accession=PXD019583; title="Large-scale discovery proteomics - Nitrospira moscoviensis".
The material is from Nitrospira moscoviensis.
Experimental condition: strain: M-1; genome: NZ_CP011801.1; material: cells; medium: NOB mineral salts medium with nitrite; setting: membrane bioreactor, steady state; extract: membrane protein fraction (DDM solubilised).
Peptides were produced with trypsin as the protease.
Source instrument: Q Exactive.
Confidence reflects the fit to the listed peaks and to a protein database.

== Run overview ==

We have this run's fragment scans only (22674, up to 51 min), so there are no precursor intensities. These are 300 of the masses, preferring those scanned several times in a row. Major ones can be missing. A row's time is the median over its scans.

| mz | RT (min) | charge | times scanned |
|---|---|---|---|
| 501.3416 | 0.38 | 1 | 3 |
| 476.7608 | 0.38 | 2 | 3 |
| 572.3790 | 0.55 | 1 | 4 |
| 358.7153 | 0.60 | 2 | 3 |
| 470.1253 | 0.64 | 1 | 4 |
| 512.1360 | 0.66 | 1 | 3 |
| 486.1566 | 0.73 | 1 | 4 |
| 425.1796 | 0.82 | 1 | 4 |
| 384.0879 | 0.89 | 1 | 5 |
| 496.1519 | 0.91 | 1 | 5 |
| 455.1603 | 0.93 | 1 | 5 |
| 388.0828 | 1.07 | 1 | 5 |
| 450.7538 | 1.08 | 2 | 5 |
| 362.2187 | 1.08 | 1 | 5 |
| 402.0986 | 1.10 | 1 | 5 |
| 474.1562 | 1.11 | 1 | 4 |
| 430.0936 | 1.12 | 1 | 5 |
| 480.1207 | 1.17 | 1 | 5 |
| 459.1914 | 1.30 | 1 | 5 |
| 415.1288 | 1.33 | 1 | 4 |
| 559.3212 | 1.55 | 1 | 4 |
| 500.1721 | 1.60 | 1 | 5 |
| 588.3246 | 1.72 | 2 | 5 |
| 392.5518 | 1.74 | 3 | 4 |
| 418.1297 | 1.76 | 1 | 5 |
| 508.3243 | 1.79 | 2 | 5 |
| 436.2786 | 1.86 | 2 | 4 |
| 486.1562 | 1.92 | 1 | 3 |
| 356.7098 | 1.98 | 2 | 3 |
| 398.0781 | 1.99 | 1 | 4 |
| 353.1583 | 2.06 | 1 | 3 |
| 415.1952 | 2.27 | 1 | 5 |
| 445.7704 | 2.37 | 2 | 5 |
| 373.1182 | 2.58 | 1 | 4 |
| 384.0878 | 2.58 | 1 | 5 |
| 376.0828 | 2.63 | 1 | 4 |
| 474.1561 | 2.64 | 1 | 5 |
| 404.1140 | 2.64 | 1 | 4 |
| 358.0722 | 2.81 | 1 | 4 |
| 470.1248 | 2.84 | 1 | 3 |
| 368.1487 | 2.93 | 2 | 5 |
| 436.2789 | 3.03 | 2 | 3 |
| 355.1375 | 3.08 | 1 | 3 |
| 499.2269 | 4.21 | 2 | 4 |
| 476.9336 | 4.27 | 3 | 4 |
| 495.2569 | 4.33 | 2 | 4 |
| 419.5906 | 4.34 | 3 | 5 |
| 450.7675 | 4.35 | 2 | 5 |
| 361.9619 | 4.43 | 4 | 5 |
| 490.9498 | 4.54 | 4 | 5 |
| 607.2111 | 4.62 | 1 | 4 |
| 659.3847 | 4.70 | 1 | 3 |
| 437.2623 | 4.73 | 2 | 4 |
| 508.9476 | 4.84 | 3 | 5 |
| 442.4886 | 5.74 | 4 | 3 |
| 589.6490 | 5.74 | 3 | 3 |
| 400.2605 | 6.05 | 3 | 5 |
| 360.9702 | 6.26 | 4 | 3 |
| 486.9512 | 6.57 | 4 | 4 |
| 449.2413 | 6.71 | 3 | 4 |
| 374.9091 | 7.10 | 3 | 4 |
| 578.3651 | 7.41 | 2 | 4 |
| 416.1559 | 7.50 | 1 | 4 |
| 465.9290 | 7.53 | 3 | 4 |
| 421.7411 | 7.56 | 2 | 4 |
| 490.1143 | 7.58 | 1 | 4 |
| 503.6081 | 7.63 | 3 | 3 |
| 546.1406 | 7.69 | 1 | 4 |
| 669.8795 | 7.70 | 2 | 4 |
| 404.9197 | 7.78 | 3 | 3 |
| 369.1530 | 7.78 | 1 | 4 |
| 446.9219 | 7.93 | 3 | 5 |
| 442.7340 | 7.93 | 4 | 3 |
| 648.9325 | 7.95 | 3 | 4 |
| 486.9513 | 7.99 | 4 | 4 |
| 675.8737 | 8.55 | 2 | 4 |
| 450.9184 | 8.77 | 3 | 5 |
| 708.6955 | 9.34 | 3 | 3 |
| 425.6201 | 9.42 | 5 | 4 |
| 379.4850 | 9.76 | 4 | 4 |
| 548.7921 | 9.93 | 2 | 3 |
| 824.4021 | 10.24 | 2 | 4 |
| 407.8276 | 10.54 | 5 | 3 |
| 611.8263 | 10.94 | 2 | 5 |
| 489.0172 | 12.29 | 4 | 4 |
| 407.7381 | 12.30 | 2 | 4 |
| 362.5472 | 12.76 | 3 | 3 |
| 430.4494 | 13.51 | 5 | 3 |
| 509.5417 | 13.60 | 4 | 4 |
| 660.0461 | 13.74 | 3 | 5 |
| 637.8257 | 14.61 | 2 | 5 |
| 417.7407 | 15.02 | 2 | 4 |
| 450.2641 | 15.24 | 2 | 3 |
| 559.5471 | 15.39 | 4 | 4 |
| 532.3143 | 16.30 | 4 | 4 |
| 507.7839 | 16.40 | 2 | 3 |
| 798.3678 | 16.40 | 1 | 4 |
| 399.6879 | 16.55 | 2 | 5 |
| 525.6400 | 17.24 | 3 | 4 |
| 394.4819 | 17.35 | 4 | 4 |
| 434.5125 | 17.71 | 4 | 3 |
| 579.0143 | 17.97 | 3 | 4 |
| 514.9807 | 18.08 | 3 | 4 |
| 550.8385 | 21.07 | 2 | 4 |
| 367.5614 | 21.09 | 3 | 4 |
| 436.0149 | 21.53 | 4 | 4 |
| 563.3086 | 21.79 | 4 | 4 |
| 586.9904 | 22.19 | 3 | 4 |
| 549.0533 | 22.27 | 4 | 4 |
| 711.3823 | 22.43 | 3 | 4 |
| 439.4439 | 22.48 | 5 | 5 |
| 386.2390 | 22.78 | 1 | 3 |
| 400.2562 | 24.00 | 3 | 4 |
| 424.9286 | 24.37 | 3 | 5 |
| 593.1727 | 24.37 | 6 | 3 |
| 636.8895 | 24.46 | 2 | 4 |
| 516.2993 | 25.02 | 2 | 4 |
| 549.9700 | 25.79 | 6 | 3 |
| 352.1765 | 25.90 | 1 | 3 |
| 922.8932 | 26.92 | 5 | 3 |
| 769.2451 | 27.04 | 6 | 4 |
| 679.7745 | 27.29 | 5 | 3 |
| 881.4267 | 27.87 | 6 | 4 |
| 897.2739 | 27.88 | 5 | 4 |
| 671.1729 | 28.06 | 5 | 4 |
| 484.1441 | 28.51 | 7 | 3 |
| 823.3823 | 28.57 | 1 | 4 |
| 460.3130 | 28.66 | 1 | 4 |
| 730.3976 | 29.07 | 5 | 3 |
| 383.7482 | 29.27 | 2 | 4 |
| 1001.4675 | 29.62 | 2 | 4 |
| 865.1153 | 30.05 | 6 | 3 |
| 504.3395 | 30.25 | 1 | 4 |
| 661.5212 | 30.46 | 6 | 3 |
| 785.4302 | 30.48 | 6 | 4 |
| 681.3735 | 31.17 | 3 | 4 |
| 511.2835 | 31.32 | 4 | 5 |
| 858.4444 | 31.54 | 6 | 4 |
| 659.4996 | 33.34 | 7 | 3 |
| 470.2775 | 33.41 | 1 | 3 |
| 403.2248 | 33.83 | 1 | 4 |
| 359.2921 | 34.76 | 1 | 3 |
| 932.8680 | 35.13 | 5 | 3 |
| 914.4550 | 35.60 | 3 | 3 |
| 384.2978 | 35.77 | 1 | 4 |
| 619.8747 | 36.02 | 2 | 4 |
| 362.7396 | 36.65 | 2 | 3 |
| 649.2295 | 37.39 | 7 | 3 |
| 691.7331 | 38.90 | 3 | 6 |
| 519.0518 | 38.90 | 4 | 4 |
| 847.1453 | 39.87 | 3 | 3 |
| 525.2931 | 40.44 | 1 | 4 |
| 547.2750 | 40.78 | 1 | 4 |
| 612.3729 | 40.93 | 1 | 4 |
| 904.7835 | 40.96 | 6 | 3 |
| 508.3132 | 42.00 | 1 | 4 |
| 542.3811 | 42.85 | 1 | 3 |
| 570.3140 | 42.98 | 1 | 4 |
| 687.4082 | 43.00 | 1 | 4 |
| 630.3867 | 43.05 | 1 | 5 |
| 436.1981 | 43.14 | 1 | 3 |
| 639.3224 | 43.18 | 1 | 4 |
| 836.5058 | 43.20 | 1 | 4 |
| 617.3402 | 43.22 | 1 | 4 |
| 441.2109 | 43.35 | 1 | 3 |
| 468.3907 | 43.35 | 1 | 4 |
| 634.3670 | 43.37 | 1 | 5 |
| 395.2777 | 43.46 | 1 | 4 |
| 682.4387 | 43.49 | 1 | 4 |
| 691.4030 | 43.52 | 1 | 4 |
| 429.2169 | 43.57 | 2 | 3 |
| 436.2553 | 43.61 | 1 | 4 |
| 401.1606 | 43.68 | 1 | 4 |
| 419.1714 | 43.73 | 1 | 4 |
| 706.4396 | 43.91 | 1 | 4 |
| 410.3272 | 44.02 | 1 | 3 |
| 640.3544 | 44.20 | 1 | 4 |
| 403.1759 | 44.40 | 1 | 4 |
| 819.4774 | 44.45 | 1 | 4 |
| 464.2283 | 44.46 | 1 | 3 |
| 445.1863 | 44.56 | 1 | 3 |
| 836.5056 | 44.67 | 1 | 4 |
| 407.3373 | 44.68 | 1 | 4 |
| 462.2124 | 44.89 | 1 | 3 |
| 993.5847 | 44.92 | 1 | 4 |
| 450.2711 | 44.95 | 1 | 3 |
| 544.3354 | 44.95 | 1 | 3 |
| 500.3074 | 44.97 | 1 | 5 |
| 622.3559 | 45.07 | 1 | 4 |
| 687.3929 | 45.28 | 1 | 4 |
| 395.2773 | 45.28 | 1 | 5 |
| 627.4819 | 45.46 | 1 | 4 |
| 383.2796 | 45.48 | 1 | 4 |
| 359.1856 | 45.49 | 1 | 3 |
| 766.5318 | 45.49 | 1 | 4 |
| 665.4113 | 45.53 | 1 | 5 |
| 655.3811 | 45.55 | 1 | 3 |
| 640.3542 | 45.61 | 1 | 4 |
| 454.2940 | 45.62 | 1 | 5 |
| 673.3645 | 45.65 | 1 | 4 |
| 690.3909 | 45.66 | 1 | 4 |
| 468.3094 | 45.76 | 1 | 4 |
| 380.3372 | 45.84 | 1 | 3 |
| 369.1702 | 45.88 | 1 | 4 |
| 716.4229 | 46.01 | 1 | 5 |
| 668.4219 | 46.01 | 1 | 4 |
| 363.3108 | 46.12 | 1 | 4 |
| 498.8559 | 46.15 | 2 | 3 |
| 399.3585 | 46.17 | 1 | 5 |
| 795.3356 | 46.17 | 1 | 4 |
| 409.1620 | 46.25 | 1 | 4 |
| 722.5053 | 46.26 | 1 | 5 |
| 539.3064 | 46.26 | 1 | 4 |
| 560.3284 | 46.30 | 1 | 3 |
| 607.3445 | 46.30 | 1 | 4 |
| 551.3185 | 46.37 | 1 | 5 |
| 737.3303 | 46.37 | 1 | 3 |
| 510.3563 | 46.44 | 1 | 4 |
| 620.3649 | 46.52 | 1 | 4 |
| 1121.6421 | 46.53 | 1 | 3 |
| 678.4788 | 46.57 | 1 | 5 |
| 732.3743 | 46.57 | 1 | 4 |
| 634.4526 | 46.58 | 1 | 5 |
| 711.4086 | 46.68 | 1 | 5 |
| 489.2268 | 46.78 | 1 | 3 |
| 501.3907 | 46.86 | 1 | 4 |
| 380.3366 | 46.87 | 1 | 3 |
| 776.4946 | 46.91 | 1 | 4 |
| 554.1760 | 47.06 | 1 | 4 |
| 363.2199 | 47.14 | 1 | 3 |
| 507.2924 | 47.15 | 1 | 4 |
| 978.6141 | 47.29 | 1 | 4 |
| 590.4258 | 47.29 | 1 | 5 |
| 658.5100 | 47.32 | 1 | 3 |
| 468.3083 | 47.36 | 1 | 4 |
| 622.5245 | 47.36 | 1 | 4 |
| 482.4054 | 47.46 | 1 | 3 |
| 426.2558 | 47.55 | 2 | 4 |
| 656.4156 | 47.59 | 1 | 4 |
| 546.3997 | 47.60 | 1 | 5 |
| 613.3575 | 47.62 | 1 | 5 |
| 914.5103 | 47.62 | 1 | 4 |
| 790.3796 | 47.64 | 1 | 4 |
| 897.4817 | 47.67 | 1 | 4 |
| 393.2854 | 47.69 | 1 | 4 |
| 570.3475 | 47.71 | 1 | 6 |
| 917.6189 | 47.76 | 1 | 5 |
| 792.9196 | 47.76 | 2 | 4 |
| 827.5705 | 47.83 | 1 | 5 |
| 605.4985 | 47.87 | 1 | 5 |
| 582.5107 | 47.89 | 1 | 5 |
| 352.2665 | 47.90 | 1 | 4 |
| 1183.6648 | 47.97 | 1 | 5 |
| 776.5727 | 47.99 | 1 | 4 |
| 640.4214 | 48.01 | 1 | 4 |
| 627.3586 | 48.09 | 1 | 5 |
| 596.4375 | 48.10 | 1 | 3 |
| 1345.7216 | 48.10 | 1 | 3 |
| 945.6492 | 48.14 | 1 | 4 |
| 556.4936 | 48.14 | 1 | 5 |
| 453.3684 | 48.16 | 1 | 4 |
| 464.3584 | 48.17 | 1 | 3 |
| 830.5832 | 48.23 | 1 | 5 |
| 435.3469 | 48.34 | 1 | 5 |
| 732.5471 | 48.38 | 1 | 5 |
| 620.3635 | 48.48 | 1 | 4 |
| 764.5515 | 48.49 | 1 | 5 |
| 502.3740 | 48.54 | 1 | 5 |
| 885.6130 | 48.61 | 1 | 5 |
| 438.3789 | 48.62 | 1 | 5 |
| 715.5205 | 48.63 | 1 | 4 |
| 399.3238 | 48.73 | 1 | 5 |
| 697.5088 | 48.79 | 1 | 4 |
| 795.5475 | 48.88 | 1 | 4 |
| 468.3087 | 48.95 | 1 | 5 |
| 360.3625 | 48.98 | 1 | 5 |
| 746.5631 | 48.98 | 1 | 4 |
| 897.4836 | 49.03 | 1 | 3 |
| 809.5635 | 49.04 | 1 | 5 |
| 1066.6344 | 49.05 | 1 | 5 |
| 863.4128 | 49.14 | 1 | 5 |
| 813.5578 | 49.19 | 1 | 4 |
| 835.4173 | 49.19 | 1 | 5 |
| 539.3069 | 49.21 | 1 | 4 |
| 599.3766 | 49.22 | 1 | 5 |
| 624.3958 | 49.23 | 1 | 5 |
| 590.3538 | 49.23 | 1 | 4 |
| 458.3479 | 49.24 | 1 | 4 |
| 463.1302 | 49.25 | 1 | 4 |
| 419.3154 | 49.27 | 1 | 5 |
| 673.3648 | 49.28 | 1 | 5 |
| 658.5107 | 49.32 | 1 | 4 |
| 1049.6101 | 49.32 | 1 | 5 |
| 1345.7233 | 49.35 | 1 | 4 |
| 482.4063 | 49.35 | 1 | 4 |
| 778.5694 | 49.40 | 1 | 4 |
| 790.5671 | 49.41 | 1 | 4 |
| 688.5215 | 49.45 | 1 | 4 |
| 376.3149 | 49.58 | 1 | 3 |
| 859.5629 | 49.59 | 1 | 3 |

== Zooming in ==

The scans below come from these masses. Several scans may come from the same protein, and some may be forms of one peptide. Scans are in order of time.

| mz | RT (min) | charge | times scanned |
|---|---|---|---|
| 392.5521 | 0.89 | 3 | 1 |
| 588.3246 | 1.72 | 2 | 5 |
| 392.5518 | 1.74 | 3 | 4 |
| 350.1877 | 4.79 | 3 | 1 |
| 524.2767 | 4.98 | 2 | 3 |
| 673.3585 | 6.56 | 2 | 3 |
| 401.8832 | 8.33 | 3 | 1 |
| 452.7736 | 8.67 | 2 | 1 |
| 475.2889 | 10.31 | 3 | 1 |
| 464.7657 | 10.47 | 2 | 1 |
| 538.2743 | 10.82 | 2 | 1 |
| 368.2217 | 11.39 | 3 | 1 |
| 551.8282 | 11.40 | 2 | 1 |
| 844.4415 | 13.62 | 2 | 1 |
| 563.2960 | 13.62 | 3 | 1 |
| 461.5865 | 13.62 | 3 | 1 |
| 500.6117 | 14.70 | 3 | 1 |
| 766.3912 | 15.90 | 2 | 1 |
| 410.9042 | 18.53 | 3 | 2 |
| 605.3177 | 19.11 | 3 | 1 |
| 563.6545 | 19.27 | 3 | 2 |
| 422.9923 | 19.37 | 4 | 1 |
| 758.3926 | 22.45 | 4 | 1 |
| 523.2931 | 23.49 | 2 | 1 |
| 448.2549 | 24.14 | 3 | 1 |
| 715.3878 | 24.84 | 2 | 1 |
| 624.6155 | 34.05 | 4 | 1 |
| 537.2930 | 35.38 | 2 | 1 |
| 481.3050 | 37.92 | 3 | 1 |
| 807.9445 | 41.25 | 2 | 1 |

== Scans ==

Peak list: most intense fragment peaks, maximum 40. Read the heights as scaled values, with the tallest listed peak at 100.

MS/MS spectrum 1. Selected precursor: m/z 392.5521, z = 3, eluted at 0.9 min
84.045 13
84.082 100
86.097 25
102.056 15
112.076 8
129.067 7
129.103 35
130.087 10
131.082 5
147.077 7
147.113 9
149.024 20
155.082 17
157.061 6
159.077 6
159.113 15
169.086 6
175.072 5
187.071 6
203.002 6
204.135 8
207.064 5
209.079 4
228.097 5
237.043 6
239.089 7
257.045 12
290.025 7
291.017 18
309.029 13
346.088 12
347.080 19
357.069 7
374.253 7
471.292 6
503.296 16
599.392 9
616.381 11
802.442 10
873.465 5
What each peak is: 147.11: y_1 +K; 374.25: y_3 +RA; 503.30: y_4 +E; 616.38: y_5 +L; 802.44: y_7 +GE; 129.10: y_1-H2O; 130.09: y_1-NH3; 84.05: imm(E-H2O); 84.08: imm(K-NH3); 86.10: imm(L/I); 102.06: imm(E)
Peptide call: KSSAGELERAK
Est. probability: 99%

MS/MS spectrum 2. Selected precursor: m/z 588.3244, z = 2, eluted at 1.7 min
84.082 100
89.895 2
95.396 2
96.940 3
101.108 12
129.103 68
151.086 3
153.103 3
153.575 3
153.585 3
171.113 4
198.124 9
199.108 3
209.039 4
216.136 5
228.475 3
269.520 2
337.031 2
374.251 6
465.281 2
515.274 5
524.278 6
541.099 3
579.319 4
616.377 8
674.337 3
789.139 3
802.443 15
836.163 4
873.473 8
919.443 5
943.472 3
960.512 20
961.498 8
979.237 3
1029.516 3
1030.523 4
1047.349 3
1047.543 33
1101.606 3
Same neutral mass as scan 1, at another charge. Recurring here: that scan's y_3, y_5 and y_7.
What each peak is: 374.25: y_3 +RAK; 616.38: y_5 +LE; 802.44: y_7 +GE; 873.47: y_8 +A; 960.51: y_9 +S; 1047.54: y_10 +S; 524.28: y_10++; 216.14: b_2 +KS; 1029.52: b_10; 515.27: b_10++; 129.10: y_1-H2O; 943.47: y_9-NH3; 1030.52: y_10-NH3; 198.12: b_2-H2O; 199.11: b_2-NH3; 101.11: a_1; 579.32: precursor-H2O++; 84.08: imm(K-NH3)
Peptide call: KSSAGELERAK
Est. probability: 99%

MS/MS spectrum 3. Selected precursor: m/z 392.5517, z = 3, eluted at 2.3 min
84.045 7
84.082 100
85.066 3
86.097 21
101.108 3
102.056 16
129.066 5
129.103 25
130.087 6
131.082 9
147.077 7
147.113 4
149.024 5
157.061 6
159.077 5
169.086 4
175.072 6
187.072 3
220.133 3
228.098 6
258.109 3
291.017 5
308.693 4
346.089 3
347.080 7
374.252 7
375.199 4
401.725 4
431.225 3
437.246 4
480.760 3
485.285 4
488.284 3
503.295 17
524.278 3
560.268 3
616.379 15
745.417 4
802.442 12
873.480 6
Same neutral mass as scan 2, in a different charge state. Recurring here: scan 2's y_3, y_5, y_7, y_8 and y_10++.
What each peak is: 147.11: y_1 +K; 374.25: y_3 +RA; 503.30: y_4 +E; 616.38: y_5 +L; 308.69: y_5++; 745.42: y_6 +E; 802.44: y_7 +G; 401.73: y_7++; 873.48: y_8 +A; 437.25: y_8++; 480.76: y_9++ +S; 524.28: y_10++ +S; 431.23: b_5; 560.27: b_6 +E; 129.10: y_1-H2O; 130.09: y_1-NH3; 485.29: y_4-H2O; 101.11: a_1; 258.11: int(AGE); 84.05: imm(E-H2O); 84.08: imm(K-NH3); 86.10: imm(L/I); 102.06: imm(E)
Peptide call: KSSAGELERAK
Est. probability: 99%

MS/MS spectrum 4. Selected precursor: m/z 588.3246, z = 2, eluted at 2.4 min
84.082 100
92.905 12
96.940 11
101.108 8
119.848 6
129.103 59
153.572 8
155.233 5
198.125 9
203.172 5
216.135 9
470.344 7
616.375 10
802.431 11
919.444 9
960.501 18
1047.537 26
The same precursor as scan 2. The peaks in common include that scan's b_2, y_5, y_7, y_9 and y_10.
What each peak is: 616.38: y_5; 802.43: y_7 +GE; 960.50: y_9 +SA; 1047.54: y_10 +S; 216.14: b_2 +KS; 129.10: y_1-H2O; 198.13: b_2-H2O; 101.11: a_1; 84.08: imm(K-NH3)
Peptide call: KSSAGELERAK
Est. probability: 90%

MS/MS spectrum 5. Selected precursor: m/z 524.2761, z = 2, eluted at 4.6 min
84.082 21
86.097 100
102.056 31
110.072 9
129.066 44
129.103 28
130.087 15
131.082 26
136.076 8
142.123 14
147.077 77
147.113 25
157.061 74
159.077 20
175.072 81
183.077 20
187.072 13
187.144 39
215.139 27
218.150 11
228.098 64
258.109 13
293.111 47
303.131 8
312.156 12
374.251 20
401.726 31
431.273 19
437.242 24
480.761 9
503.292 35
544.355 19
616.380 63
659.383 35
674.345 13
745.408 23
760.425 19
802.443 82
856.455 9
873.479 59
Compared with scan 3, this peptide measures about 128.10 Da lighter. The peaks in common include that scan's y_3, y_4, y_5, y_7, y_7++, y_8, y_8++ and y_9++. Shifted by that mass: that scan's b_5 to 303.13 (b_4 here).
What each peak is: 147.11: y_1 +K; 218.15: y_2 +A; 374.25: y_3 +R; 503.29: y_4 +E; 616.38: y_5 +L; 802.44: y_7 +GE; 401.73: y_7++; 873.48: y_8 +A; 437.24: y_8++; 480.76: y_9++ +S; 175.07: b_2 +SS; 303.13: b_4 +AG; 129.10: y_1-H2O; 130.09: y_1-NH3; 856.46: y_8-NH3; 157.06: b_2-H2O; 228.10: b_3-H2O; 147.08: a_2; 129.07: int(AG); 131.08: int(SA-CO); 159.08: int(SA); 187.07: int(GE); 258.11: int(AGE); 84.08: imm(K-NH3); 86.10: imm(L/I); 102.06: imm(E)
Peptide call: SSAGELERAK
Est. probability: 99%

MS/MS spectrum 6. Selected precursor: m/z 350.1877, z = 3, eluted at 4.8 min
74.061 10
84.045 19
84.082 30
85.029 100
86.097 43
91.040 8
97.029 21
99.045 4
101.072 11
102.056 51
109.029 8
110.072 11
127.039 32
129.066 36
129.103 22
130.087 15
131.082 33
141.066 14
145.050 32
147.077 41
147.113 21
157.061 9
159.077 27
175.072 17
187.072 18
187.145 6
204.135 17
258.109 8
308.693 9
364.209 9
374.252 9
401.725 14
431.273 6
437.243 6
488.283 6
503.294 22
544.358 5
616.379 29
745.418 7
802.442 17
What each peak is: 147.11: y_1 +K; 74.06: y_1++; 374.25: y_3 +RA; 503.29: y_4 +E; 616.38: y_5 +L; 308.69: y_5++; 745.42: y_6 +E; 802.44: y_7 +G; 401.73: y_7++; 437.24: y_8++ +A; 175.07: b_2 +SS; 129.10: y_1-H2O; 130.09: y_1-NH3; 364.21: y_6-H2O++; 157.06: b_2-H2O; 147.08: a_2; 258.11: int(AGE); 84.05: imm(E-H2O); 84.08: imm(K-NH3); 86.10: imm(L/I); 102.06: imm(E)
Peptide call: SSAGELERAK isolated at M+1
Est. probability: 99%

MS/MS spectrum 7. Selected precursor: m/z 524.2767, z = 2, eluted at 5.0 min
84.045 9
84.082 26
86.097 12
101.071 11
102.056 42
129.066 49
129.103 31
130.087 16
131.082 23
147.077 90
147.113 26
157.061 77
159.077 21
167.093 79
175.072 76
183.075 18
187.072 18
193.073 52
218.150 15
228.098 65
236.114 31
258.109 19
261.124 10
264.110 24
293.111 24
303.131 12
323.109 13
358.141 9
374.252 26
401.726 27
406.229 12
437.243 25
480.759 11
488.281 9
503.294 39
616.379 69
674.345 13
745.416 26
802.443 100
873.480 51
Same precursor as scan 5 and at about the same time. The peaks in common include scan 5's y_3, y_4, y_5, y_7, y_7++, y_8, y_8++ and y_9++.
What each peak is: 147.11: y_1 +K; 218.15: y_2 +A; 374.25: y_3 +R; 503.29: y_4 +E; 616.38: y_5 +L; 745.42: y_6 +E; 802.44: y_7 +G; 401.73: y_7++; 873.48: y_8 +A; 437.24: y_8++; 480.76: y_9++ +S; 175.07: b_2 +SS; 303.13: b_4 +AG; 129.10: y_1-H2O; 130.09: y_1-NH3; 157.06: b_2-H2O; 228.10: b_3-H2O; 147.08: a_2; 101.07: int(AG-CO); 129.07: int(AG); 131.08: int(SA-CO); 159.08: int(SA); 187.07: int(GE); 258.11: int(AGE); 84.05: imm(E-H2O); 84.08: imm(K-NH3); 86.10: imm(L/I); 102.06: imm(E)
Peptide call: SSAGELERAK
Est. probability: 99%

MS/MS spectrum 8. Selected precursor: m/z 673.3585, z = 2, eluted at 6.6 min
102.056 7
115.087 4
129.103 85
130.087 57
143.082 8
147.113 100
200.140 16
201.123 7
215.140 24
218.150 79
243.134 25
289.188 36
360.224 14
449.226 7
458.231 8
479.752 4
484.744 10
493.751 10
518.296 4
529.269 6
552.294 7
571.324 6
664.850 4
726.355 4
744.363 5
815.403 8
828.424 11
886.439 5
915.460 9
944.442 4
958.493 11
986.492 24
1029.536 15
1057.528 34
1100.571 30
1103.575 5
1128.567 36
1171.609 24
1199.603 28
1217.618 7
What each peak is: 147.11: y_1 +K; 218.15: y_2 +A; 289.19: y_3 +A; 360.22: y_4 +A; 518.30: y_6 +SA; 1103.58: y_11; 552.29: y_11++; 243.13: b_2 +LE; 571.32: b_5 +TAR; 828.42: b_7 +QE; 915.46: b_8 +S; 458.23: b_8++; 986.49: b_9 +A; 493.75: b_9++; 1057.53: b_10 +A; 529.27: b_10++; 1128.57: b_11 +A; 1199.60: b_12 +A; 129.10: y_1-H2O; 130.09: y_1-NH3; 200.14: y_2-H2O; 201.12: y_2-NH3; 449.23: b_8-H2O++; 484.74: b_9-H2O++; 215.14: a_2; 958.49: a_9; 1029.54: a_10; 1100.57: a_11; 1171.61: a_12; 664.85: precursor-NH3++; 115.09: int(AA-CO); 143.08: int(AA); 102.06: imm(E)
Peptide call: LETARQESAAAAK
Est. probability: 99%

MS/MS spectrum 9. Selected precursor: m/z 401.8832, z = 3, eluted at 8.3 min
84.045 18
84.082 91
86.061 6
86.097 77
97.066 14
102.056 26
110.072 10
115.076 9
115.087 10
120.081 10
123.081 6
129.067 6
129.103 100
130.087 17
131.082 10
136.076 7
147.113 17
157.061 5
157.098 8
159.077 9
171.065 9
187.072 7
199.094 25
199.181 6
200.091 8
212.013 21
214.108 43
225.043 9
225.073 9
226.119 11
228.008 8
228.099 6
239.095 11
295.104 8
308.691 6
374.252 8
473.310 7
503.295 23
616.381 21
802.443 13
Relative to scan 1, the neutral mass is about 27.99 Da heavier. The peaks in common include that scan's y_1, y_3, y_4, y_5 and y_7.
What each peak is: 147.11: y_1 +K; 374.25: y_3 +RA; 503.30: y_4 +E; 616.38: y_5 +L; 308.69: y_5++; 802.44: y_7 +GE; 157.10: b_1 +[Formyl]-K; 130.09: y_1-NH3; 226.12: b_2-H2O; 129.10: a_1; 129.07: int(AG); 131.08: int(SA-CO); 159.08: int(SA); 187.07: int(GE); 84.05: imm(E-H2O); 84.08: imm(K-NH3); 86.10: imm(L/I); 102.06: imm(E)
Peptide call: [Formyl]-KSSAGELERAK
Est. probability: 75%
Runners-up: K[Formyl]SSAGELERAK (prob. 10%)
These differ only in where the modification sits.

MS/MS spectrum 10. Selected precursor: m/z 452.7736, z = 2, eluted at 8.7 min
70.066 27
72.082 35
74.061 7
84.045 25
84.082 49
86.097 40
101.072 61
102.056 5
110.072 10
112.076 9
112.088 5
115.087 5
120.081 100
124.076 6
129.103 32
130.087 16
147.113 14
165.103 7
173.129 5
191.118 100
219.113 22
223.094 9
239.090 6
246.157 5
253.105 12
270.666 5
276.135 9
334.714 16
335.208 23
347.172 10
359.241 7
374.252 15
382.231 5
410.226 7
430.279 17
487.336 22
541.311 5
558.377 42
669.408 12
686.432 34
What each peak is: 147.11: y_1 +K; 374.25: y_3 +AR; 487.34: y_4 +L; 558.38: y_5 +A; 686.43: y_6 +Q; 219.11: b_2 +AF; 347.17: b_3 +Q; 129.10: y_1-H2O; 130.09: y_1-NH3; 669.41: y_6-NH3; 335.21: y_6-NH3++; 191.12: a_2; 276.14: int(FQ); 84.05: imm(Q-NH3); 84.08: imm(K-NH3); 86.10: imm(L/I); 101.07: imm(Q); 112.09: imm(R-NH3); 120.08: imm(F)
Peptide call: AFQALARK
Est. probability: 99%

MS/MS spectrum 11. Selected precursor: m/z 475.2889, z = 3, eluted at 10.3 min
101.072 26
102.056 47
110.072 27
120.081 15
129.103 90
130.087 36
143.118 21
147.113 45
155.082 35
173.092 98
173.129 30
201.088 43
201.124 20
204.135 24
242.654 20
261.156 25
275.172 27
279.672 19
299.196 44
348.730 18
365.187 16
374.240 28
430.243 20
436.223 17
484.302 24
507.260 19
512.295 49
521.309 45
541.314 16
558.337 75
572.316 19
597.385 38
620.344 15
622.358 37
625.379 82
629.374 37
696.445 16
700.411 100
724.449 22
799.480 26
What each peak is: 147.11: y_1 +K; 204.14: y_2 +G; 558.34: y_5 +PRT; 279.67: y_5++; 629.37: y_6 +A; 700.41: y_7 +A; 799.48: y_8 +V; 512.30: b_5; 625.38: b_6 +I; 724.45: b_7 +V; 129.10: y_1-H2O; 130.09: y_1-NH3; 541.31: y_5-NH3; 484.30: a_5; 597.39: a_6; 101.07: imm(Q)
Peptide call: GQRGLIVAAPRTGK
Est. probability: 99%

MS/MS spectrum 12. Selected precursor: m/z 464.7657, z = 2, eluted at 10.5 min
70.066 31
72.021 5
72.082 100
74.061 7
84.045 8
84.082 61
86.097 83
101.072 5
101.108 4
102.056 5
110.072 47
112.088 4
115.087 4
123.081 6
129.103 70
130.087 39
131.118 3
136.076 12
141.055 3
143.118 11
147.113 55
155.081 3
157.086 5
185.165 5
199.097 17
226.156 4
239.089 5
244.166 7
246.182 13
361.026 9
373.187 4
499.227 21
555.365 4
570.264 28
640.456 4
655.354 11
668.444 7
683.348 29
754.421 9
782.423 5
What each peak is: 147.11: y_1 +K; 246.18: y_2 +V; 499.23: b_4; 570.26: b_5 +A; 683.35: b_6 +L; 782.42: b_7 +V; 129.10: y_1-H2O; 130.09: y_1-NH3; 655.35: a_6; 754.42: a_7; 72.08: imm(V); 84.05: imm(Q-NH3); 84.08: imm(K-NH3); 86.10: imm(L/I); 101.07: imm(Q); 101.11: imm(K); 112.09: imm(R-NH3)
Peptide call: [Formyl]-RQADALVK
Est. probability: 65%

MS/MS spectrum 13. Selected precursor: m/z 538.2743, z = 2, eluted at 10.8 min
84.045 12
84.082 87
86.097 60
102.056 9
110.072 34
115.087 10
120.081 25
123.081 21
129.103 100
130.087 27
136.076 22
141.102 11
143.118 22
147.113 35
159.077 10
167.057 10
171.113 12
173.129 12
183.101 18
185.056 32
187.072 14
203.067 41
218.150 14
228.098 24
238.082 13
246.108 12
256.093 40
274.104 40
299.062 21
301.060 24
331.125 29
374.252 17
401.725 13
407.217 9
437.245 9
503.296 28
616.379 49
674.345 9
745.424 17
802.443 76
Compared with scan 7, the neutral mass is about 28.00 Da heavier. The peaks in common include that scan's y_2, y_3, y_4, y_5, y_6, y_7, y_7++ and y_8++. Shifted by that mass: that scan's b_2 to 203.07, b_4 to 331.13.
What each peak is: 147.11: y_1 +K; 218.15: y_2 +A; 374.25: y_3 +R; 503.30: y_4 +E; 616.38: y_5 +L; 745.42: y_6 +E; 802.44: y_7 +G; 401.73: y_7++; 437.25: y_8++ +A; 203.07: b_2 +[Formyl]-SS; 274.10: b_3 +A; 331.13: b_4 +G; 129.10: y_1-H2O; 130.09: y_1-NH3; 185.06: b_2-H2O; 256.09: b_3-H2O; 246.11: a_3; 159.08: int(SA); 187.07: int(GE); 84.05: imm(E-H2O); 84.08: imm(K-NH3); 86.10: imm(L/I); 102.06: imm(E)
Peptide call: [Formyl]-SSAGELERAK
Est. probability: 90%

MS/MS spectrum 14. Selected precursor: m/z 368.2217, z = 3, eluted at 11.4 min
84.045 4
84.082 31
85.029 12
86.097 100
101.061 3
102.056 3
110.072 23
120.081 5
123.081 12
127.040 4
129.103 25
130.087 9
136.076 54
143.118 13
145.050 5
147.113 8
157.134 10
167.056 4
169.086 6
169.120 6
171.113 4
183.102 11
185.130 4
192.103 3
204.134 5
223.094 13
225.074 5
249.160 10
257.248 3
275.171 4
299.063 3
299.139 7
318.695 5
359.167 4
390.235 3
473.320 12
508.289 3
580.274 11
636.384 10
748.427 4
What each peak is: 147.11: y_1 +K; 390.24: y_3 +KD; 748.43: y_7; 185.13: b_2 +LA; 129.10: y_1-H2O; 130.09: y_1-NH3; 157.13: a_2; 84.08: imm(K-NH3); 86.10: imm(L/I)
Peptide call: LAGLSTAVKDK
Est. probability: 90%

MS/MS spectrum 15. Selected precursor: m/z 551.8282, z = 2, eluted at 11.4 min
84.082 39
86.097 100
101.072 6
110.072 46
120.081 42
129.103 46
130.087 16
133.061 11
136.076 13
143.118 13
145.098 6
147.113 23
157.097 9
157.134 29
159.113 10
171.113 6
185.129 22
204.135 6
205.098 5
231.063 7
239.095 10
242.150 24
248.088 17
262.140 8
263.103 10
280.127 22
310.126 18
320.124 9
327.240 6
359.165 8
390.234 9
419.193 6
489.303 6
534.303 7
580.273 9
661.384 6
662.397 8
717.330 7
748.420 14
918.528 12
Same neutral mass as scan 14, in a different charge state and at about the same time. Recurring here: scan 14's b_2, y_1, y_3 and y_7.
What each peak is: 147.11: y_1 +K; 262.14: y_2 +D; 390.23: y_3 +K; 489.30: y_4 +V; 661.38: y_6 +TA; 748.42: y_7 +S; 918.53: y_9 +GL; 185.13: b_2 +LA; 242.15: b_3 +G; 129.10: y_1-H2O; 130.09: y_1-NH3; 157.13: a_2; 143.12: int(GL-CO); 171.11: int(GL); 84.08: imm(K-NH3); 86.10: imm(L/I)
Peptide call: LAGLSTAVKDK
Est. probability: 99%

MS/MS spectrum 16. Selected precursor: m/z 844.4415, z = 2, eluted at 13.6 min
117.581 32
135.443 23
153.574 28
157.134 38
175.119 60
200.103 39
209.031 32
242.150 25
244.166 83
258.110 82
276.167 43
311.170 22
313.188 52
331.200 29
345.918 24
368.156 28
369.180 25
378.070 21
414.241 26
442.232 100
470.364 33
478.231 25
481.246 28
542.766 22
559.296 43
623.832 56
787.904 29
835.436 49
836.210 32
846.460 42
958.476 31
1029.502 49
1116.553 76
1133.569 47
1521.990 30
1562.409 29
What each peak is: 175.12: y_1 +R; 276.17: y_2 +T; 846.46: y_8; 1133.57: y_11 +SAE; 623.83: y_12++ +L; 787.90: y_15++ +AQE; 313.19: b_3 +LAQ; 442.23: b_4 +E; 559.30: y_5-NH3; 958.48: y_9-NH3; 1029.50: y_10-NH3; 1116.55: y_11-NH3; 157.13: a_2; 835.44: precursor-H2O++; 200.10: int(AQ); 258.11: int(QE)
Peptide call: LAQELSAEQAAGSRTR
Est. probability: 90%

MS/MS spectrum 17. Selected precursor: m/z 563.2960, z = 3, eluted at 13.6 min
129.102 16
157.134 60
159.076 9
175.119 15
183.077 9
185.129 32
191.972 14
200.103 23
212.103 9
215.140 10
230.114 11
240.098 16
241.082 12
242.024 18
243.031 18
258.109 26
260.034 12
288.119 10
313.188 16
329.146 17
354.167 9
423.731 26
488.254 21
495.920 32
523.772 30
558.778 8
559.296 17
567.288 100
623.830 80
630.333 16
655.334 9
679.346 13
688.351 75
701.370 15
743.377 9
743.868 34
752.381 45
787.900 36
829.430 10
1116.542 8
Same neutral mass as scan 16, in a different charge state and at about the same time. Shared peaks include that scan's b_3, y_1, y_12++ and y_15++.
What each peak is: 175.12: y_1 +R; 423.73: y_8++; 488.25: y_9++ +E; 523.77: y_10++ +A; 567.29: y_11++ +S; 623.83: y_12++ +L; 688.35: y_13++ +E; 752.38: y_14++ +Q; 787.90: y_15++ +A; 185.13: b_2 +LA; 313.19: b_3 +Q; 559.30: y_5-NH3; 630.33: y_6-NH3; 701.37: y_7-NH3; 829.43: y_8-NH3; 1116.54: y_11-NH3; 558.78: y_11-NH3++; 679.35: y_13-H2O++; 743.38: y_14-H2O++; 743.87: y_14-NH3++; 157.13: a_2; 159.08: int(SA); 200.10: int(AQ); 230.11: int(QE-CO); 240.10: int(QE-H2O); 258.11: int(QE); 288.12: int(SAE); 329.15: int(AQE)
Peptide call: LAQELSAEQAAGSRTR
Est. probability: 99%

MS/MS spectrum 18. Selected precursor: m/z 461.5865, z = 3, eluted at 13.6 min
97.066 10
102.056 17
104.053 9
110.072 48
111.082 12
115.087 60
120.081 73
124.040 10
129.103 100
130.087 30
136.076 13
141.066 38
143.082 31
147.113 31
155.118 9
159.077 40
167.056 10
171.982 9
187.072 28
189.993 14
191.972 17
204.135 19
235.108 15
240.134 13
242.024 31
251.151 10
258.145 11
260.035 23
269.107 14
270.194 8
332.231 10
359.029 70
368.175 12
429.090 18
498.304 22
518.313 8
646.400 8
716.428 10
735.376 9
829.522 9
What each peak is: 147.11: y_1 +K; 716.43: y_6; 829.52: y_7 +L; 187.07: b_2 +GE; 129.10: y_1-H2O; 130.09: y_1-NH3; 159.08: a_2; 258.15: a_3; 368.18: int(VMH); 102.06: imm(E); 104.05: imm(M); 110.07: imm(H)
Peptide call: GEVMHLAELKQK
Est. probability: 90%

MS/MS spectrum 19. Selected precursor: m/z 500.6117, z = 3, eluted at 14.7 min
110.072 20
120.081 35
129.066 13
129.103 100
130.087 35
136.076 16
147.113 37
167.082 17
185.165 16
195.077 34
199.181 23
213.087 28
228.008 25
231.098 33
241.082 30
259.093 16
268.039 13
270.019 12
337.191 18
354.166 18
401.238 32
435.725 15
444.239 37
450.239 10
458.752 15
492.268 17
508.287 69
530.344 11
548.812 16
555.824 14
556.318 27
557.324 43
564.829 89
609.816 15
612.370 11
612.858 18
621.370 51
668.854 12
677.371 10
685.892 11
What each peak is: 147.11: y_1 +K; 530.34: y_4 +RLN; 401.24: y_6++ +RD; 458.75: y_7++ +D; 508.29: y_8++ +V; 564.83: y_9++ +L; 621.37: y_10++ +L; 685.89: y_11++ +E; 259.09: b_2 +EE; 129.10: y_1-H2O; 130.09: y_1-NH3; 450.24: y_7-NH3++; 555.82: y_9-H2O++; 556.32: y_9-NH3++; 612.37: y_10-H2O++; 612.86: y_10-NH3++; 241.08: b_2-H2O; 354.17: b_3-H2O; 668.85: b_11-NH3++; 231.10: a_2
Peptide call: EELLVDRDRLNK
Est. probability: 99%

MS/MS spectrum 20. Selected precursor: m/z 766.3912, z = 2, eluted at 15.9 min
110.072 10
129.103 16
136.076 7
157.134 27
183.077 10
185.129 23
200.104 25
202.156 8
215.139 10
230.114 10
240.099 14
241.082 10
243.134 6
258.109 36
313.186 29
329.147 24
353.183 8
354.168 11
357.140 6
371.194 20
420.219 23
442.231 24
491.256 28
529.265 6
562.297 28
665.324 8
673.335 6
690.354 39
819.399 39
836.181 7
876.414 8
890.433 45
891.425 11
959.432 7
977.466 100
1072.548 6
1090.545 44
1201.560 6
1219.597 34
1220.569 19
Compared with scan 16, the neutral mass is about 156.10 Da lighter. Recurring here: that scan's b_3 and b_4. Shifted by that mass: that scan's y_8 to 690.35 (y_7 here), y_11 to 977.47 (y_10 here).
What each peak is: 420.22: y_4; 491.26: y_5 +A; 562.30: y_6 +A; 690.35: y_7 +Q; 819.40: y_8 +E; 890.43: y_9 +A; 977.47: y_10 +S; 1090.55: y_11 +L; 1219.60: y_12 +E; 185.13: b_2 +LA; 313.19: b_3 +Q; 442.23: b_4 +E; 673.34: y_7-NH3; 1072.55: y_11-H2O; 1201.56: y_12-H2O; 665.32: y_13-H2O++; 157.13: a_2; 200.10: int(AQ); 215.14: int(EL-CO); 230.11: int(QE-CO); 240.10: int(QE-H2O); 243.13: int(EL); 258.11: int(QE); 329.15: int(AQE); 353.18: int(QEL-H2O); 371.19: int(QEL)
Peptide call: LAQELSAEQAAGSRT
Est. probability: 99%

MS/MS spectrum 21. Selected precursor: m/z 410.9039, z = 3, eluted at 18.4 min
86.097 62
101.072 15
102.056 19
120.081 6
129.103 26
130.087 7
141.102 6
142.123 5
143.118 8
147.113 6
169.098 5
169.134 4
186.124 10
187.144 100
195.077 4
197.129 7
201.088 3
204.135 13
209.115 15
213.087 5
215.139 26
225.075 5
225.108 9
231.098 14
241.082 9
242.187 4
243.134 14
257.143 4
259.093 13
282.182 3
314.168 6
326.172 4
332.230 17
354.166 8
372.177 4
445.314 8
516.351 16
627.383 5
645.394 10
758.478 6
What each peak is: 147.11: y_1 +K; 332.23: y_2 +K[Carbamidomethyl]; 445.31: y_3 +L; 516.35: y_4 +A; 645.39: y_5 +E; 758.48: y_6 +L; 215.14: b_2 +TL; 129.10: y_1-H2O; 130.09: y_1-NH3; 627.38: y_5-H2O; 197.13: b_2-H2O; 326.17: b_3-H2O; 187.14: a_2; 201.09: int(EA); 231.10: int(EE-CO); 241.08: int(EE-H2O); 243.13: int(LE); 259.09: int(EE); 354.17: int(LEE-H2O); 372.18: int(LEE); 86.10: imm(L/I); 102.06: imm(E)
Peptide call: TLEELEALK[Carbamidomethyl]K
Est. probability: 75%

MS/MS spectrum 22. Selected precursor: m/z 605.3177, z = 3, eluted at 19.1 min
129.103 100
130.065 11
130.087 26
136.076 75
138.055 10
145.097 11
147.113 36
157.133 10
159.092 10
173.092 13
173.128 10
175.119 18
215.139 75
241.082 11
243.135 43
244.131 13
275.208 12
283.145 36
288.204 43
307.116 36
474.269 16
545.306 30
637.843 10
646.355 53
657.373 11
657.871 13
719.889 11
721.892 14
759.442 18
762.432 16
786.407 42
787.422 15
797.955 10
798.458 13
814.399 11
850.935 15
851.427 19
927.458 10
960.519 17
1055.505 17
What each peak is: 175.12: y_1 +R; 288.20: y_2 +L; 474.27: y_4 +GE; 545.31: y_5 +A; 646.36: y_6 +T; 759.44: y_7 +I; 657.37: y_12++; 721.89: y_13++ +E; 786.41: y_14++ +E; 850.94: y_15++ +E; 243.14: b_2 +LE; 927.46: b_8; 215.14: a_2; 145.10: int(TA-CO); 173.09: int(TA); 657.87: y_12++ M+1
Peptide call: LEEEARQAQITAGELR
Est. probability: 99%

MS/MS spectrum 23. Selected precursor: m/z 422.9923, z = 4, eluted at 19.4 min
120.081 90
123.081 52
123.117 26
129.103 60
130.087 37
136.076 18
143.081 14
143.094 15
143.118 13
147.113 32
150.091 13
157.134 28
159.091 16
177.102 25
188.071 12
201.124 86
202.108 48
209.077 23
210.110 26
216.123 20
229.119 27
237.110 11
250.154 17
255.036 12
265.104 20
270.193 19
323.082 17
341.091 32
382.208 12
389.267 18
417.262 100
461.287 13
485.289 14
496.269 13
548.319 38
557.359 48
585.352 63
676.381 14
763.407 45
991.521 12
What each peak is: 147.11: y_1 +K; 461.29: y_4 +GTR; 548.32: y_5 +S; 676.38: y_6 +Q; 763.41: y_7 +S; 382.21: y_7++; 991.52: y_9 +DI; 496.27: y_9++; 270.19: b_2 +RI; 417.26: b_3 +F; 585.35: b_5 +PA; 129.10: y_1-H2O; 130.09: y_1-NH3; 389.27: a_3; 557.36: a_5; 201.12: int(IS); 229.12: int(ID); 120.08: imm(F)
Peptide call: RIFPAIDISQSGTRK
Est. probability: 99%

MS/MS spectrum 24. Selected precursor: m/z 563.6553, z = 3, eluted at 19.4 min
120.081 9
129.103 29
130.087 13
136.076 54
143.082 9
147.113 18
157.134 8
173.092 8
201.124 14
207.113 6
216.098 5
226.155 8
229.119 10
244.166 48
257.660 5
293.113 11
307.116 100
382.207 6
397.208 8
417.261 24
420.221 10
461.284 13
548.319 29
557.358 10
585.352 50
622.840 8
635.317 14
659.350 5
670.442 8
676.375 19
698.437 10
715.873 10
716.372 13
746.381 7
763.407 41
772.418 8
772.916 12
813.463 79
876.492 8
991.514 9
Same neutral mass as scan 23, in a different charge state and at about the same time. Shared peaks include that scan's b_5, y_1, y_4, y_5, y_6, y_7, y_7++ and y_9.
What each peak is: 147.11: y_1 +K; 461.28: y_4 +GTR; 548.32: y_5 +S; 676.38: y_6 +Q; 763.41: y_7 +S; 382.21: y_7++; 876.49: y_8 +I; 991.51: y_9 +D; 417.26: b_3 +RIF; 257.66: b_4++ +P; 585.35: b_5 +A; 698.44: b_6 +I; 813.46: b_7 +D; 129.10: y_1-H2O; 130.09: y_1-NH3; 659.35: y_6-NH3; 746.38: y_7-NH3; 557.36: a_5; 670.44: a_6; 201.12: int(IS); 216.10: int(SQ); 229.12: int(ID); 397.21: int(PAID); 120.08: imm(F)
Peptide call: RIFPAIDISQSGTRK
Est. probability: 99%

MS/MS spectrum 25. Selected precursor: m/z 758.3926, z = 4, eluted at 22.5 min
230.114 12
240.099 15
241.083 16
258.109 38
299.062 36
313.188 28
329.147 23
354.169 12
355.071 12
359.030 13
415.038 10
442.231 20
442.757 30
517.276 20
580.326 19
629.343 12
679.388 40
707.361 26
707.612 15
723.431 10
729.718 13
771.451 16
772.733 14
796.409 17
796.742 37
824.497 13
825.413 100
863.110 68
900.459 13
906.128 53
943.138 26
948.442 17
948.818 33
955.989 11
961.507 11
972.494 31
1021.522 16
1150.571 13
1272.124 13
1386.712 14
What each peak is: 517.28: y_4; 948.44: y_8; 729.72: y_20+++; 772.73: y_21+++ +E; 796.41: y_22+++ +A; 825.41: y_23+++ +S; 863.11: y_24+++ +L; 906.13: y_25+++ +E; 948.82: y_26+++ +Q; 972.49: y_27+++ +A; 313.19: b_3 +LAQ; 442.23: b_4 +E; 1021.52: y_19-NH3++; 230.11: int(QE-CO); 240.10: int(QE-H2O); 258.11: int(QE); 329.15: int(AQE); 796.74: y_22+++ M+1
Peptide call: LAQELSAEQAAGSRTRQALVTSNENLDR isolated at M+2
Est. probability: 75%
Runners-up: LAQELSAEQ[Deamidated]AAGSRTRQALVTSNENLDR isolated at M+1 (prob. 5%); LAQELSAEQAAGSRTRQ[Deamidated]ALVTSNENLDR isolated at M+1 (prob. 5%)
The extra dalton could be deamidation or an isotope peak.

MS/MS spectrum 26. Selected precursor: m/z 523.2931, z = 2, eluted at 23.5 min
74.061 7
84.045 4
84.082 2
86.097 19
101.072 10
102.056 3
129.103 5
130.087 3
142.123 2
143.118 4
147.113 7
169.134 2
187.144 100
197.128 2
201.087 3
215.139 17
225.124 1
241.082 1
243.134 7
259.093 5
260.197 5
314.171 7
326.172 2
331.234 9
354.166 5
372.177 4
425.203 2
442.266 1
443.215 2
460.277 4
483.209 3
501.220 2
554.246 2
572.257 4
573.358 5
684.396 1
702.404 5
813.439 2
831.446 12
What each peak is: 147.11: y_1 +K; 260.20: y_2 +L; 331.23: y_3 +A; 460.28: y_4 +E; 573.36: y_5 +L; 702.40: y_6 +E; 831.45: y_7 +E; 215.14: b_2 +TL; 129.10: y_1-H2O; 130.09: y_1-NH3; 442.27: y_4-H2O; 684.40: y_6-H2O; 813.44: y_7-H2O; 197.13: b_2-H2O; 326.17: b_3-H2O; 74.06: a_1; 187.14: a_2; 201.09: int(EA); 225.12: int(LE-H2O); 241.08: int(EE-H2O); 243.13: int(LE); 259.09: int(EE); 314.17: int(LEA); 354.17: int(LEE-H2O); 372.18: int(LEE); 443.22: int(ELEA); 501.22: int(EELE); 84.05: imm(E-H2O); 84.08: imm(K-NH3); 86.10: imm(L/I); 102.06: imm(E)
Peptide call: TLEELEALK
Est. probability: 99%

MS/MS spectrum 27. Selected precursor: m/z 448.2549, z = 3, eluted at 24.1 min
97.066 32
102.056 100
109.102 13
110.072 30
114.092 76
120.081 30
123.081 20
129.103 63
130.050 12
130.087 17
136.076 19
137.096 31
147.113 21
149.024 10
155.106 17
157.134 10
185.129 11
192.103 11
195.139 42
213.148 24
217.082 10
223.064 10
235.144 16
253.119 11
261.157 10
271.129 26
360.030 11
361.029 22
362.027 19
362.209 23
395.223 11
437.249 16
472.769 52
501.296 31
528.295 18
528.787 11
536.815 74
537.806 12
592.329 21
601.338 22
What each peak is: 147.11: y_1 +K; 261.16: y_3 +GG; 501.30: y_9++; 536.82: y_10++ +A; 601.34: y_11++ +E; 271.13: b_2 +[Formyl]-IE; 129.10: y_1-H2O; 130.09: y_1-NH3; 592.33: y_11-H2O++; 253.12: b_2-H2O; 114.09: a_1; 102.06: imm(E)
Peptide call: [Formyl]-IEALLSRRDGGK
Est. probability: 35%

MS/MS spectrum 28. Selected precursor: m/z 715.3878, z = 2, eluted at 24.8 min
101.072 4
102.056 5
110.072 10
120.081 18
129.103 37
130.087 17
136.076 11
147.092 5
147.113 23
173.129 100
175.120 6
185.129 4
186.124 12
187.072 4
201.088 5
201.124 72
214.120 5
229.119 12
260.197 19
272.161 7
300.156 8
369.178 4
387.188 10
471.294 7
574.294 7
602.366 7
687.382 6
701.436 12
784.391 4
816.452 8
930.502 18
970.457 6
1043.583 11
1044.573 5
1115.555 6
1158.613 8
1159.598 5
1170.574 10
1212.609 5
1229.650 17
What each peak is: 147.11: y_1 +K; 260.20: y_2 +L; 602.37: y_5 +ARD; 701.44: y_6 +V; 816.45: y_7 +D; 930.50: y_8 +N; 1043.58: y_9 +L; 1158.61: y_10 +D; 1229.65: y_11 +A; 201.12: b_2 +SI; 272.16: b_3 +A; 387.19: b_4 +D; 1170.57: b_11; 129.10: y_1-H2O; 130.09: y_1-NH3; 369.18: b_4-H2O; 173.13: a_2; 185.13: int(IA); 187.07: int(AD); 229.12: int(DL); 300.16: int(IAD)
Peptide call: SIADLNDVARDLK
Est. probability: 99%

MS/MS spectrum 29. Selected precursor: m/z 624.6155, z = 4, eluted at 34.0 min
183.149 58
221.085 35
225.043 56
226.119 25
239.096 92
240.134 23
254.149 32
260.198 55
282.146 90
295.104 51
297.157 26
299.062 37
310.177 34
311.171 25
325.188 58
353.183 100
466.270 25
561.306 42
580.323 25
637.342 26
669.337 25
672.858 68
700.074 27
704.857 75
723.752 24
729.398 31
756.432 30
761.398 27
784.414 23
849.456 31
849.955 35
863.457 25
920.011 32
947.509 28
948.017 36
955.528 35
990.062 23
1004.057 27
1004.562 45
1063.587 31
What each peak is: none made
Peptide call: not identified

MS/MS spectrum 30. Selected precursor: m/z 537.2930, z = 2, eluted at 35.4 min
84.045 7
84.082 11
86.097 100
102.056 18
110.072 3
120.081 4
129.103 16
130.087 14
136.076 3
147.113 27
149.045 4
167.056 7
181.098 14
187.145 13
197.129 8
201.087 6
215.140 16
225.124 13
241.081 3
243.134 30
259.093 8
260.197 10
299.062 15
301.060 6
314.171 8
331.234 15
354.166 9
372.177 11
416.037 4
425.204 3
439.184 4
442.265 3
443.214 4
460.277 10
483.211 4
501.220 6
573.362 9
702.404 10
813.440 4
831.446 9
Relative to scan 26, this peptide measures about 28.00 Da heavier. Shared peaks include that scan's y_1, y_2, y_3, y_4, y_5, y_6 and y_7. Shifted by that mass: that scan's b_2 to 243.13.
What each peak is: 147.11: y_1 +K; 260.20: y_2 +L; 331.23: y_3 +A; 460.28: y_4 +E; 573.36: y_5 +L; 702.40: y_6 +E; 831.45: y_7 +E; 243.13: b_2 +[Formyl]-TL; 372.18: b_3 +E; 501.22: b_4 +E; 129.10: y_1-H2O; 130.09: y_1-NH3; 442.27: y_4-H2O; 813.44: y_7-H2O; 225.12: b_2-H2O; 354.17: b_3-H2O; 483.21: b_4-H2O; 102.06: a_1; 215.14: a_2; 201.09: int(EA); 241.08: int(EE-H2O); 259.09: int(EE); 314.17: int(LEA); 443.21: int(ELEA); 84.05: imm(E-H2O); 84.08: imm(K-NH3); 86.10: imm(L/I)
Peptide call: [Formyl]-TLEELEALK
Est. probability: 80%

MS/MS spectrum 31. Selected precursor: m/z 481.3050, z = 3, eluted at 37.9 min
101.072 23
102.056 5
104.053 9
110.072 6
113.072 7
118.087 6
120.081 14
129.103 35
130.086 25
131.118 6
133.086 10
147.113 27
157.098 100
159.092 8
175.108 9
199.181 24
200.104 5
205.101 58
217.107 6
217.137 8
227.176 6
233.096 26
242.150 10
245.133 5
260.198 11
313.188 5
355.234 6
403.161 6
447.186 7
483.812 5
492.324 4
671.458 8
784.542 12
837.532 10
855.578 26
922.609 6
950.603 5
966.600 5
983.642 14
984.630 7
What each peak is: 147.11: y_1 +K; 260.20: y_2 +L; 671.46: y_6; 784.54: y_7 +I; 855.58: y_8 +A; 983.64: y_9 +Q; 492.32: y_9++; 233.10: b_2 +TM; 129.10: y_1-H2O; 130.09: y_1-NH3; 966.60: y_9-NH3; 483.81: y_9-NH3++; 205.10: a_2; 199.18: int(LL-CO); 200.10: int(QA); 217.14: int(ML-CO); 227.18: int(LL); 242.15: int(LQ); 245.13: int(ML); 313.19: int(LQA); 355.23: int(LLQ); 101.07: imm(Q); 104.05: imm(M)
Peptide call: TMLLQAIARAILK
Est. probability: 99%

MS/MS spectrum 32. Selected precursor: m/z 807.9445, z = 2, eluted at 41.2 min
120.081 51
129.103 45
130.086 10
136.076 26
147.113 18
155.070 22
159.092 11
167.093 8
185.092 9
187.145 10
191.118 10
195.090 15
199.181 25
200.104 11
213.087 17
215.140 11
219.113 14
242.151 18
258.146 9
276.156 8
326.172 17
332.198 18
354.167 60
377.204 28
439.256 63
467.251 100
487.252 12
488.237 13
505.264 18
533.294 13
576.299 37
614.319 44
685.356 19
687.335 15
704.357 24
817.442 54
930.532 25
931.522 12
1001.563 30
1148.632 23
What each peak is: 147.11: y_1 +K; 276.16: y_2 +E; 377.20: y_3 +T; 505.26: y_4 +Q; 576.30: y_5 +A; 704.36: y_6 +Q; 817.44: y_7 +L; 930.53: y_8 +I; 1001.56: y_9 +A; 1148.63: y_10 +F; 354.17: b_3 +[Gln->pyro-Glu]-QEL; 467.25: b_4 +I; 614.32: b_5 +F; 685.36: b_6 +A; 129.10: y_1-H2O; 130.09: y_1-NH3; 258.15: y_2-H2O; 487.25: y_4-H2O; 488.24: y_4-NH3; 687.34: y_6-NH3; 213.09: a_2; 326.17: a_3; 439.26: a_4; 191.12: int(FA-CO); 200.10: int(QA); 219.11: int(FA); 242.15: int(LQ); 332.20: int(IFA); 120.08: imm(F)
Peptide call: [Gln->pyro-Glu]-QELIFAILQAQTEK
Est. probability: 99%

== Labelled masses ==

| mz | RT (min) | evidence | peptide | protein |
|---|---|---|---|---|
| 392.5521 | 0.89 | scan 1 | KSSAGELERAK | OmpA-like domain-containing protein (A0A0K2GD97) |
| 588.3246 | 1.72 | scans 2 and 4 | KSSAGELERAK | OmpA-like domain-containing protein (A0A0K2GD97) |
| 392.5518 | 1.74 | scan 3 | KSSAGELERAK | OmpA-like domain-containing protein (A0A0K2GD97) |
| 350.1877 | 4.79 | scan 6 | SSAGELERAK isolated at M+1 | OmpA-like domain-containing protein (A0A0K2GD97) |
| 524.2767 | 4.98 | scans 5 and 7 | SSAGELERAK | OmpA-like domain-containing protein (A0A0K2GD97) |
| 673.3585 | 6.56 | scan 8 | LETARQESAAAAK | OmpA-like domain-containing protein (A0A0K2GD97) |
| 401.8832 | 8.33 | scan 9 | [Formyl]-KSSAGELERAK (site uncertain) | OmpA-like domain-containing protein (A0A0K2GD97) |
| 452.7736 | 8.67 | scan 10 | AFQALARK | Outer membrane lipoprotein BamD-like domain-containing protein (A0A0K2GDF4) |
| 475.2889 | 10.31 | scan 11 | GQRGLIVAAPRTGK | rho |
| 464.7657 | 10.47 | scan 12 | [Formyl]-RQADALVK (uncertain) | OmpA-like domain-containing protein (A0A0K2GD97), if the peptide is right |
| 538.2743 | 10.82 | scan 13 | [Formyl]-SSAGELERAK | OmpA-like domain-containing protein (A0A0K2GD97) |
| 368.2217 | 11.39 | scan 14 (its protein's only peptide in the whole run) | LAGLSTAVKDK | proA (rests on one peptide) |
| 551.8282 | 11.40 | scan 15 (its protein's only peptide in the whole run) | LAGLSTAVKDK | proA (rests on one peptide) |
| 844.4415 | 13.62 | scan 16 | LAQELSAEQAAGSRTR | OmpA-like domain-containing protein (A0A0K2GD97) |
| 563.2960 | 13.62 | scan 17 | LAQELSAEQAAGSRTR | OmpA-like domain-containing protein (A0A0K2GD97) |
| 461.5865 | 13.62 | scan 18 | GEVMHLAELKQK | rho |
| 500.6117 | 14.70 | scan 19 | EELLVDRDRLNK | rho |
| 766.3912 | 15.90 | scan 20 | LAQELSAEQAAGSRT | OmpA-like domain-containing protein (A0A0K2GD97) |
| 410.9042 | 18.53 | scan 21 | TLEELEALK[Carbamidomethyl]K (uncertain) | OmpA-like domain-containing protein (A0A0K2GD97), if the peptide is right |
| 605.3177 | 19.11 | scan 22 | LEEEARQAQITAGELR | OmpA-like domain-containing protein (A0A0K2GD97) |
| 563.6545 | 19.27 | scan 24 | RIFPAIDISQSGTRK | rho |
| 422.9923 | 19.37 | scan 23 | RIFPAIDISQSGTRK | rho |
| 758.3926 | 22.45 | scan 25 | LAQELSAEQAAGSRTRQALVTSNENLDR isolated at M+2 (uncertain) | OmpA-like domain-containing protein (A0A0K2GD97) |
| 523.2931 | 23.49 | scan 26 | TLEELEALK | OmpA-like domain-containing protein (A0A0K2GD97) |
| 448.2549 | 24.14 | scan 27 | [Formyl]-IEALLSRRDGGK (only a guess) | Outer membrane lipoprotein BamD-like domain-containing protein (A0A0K2GDF4), if the peptide is right |
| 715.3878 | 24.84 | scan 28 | SIADLNDVARDLK | rho |
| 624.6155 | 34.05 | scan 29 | not assigned | - |
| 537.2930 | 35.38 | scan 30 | [Formyl]-TLEELEALK (uncertain) | OmpA-like domain-containing protein (A0A0K2GD97), if the peptide is right |
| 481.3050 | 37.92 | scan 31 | TMLLQAIARAILK | rho |
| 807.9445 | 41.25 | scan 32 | [Gln->pyro-Glu]-QELIFAILQAQTEK | rho |

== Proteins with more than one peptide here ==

- Scans 1, 2, 3, 4, 5, 6, 7, 8, 9, 13, 16, 17, 20, 22, 25 and 26: 8 peptides of OmpA-like domain-containing protein (NITMOv2_2507, A0A0K2GD97). These scans cover residues 28-47, 64-91, 106-121 and 138-150 of its 513 residues. Scans 12, 21 and 30 may belong here too.
- Scans 11, 18, 19, 23, 24, 28, 31 and 32: 7 peptides of Transcription termination factor Rho (rho, A0A0K2G8R5). These scans cover residues 6-30, 40-53, 176-202 and 358-384 of its 423 residues.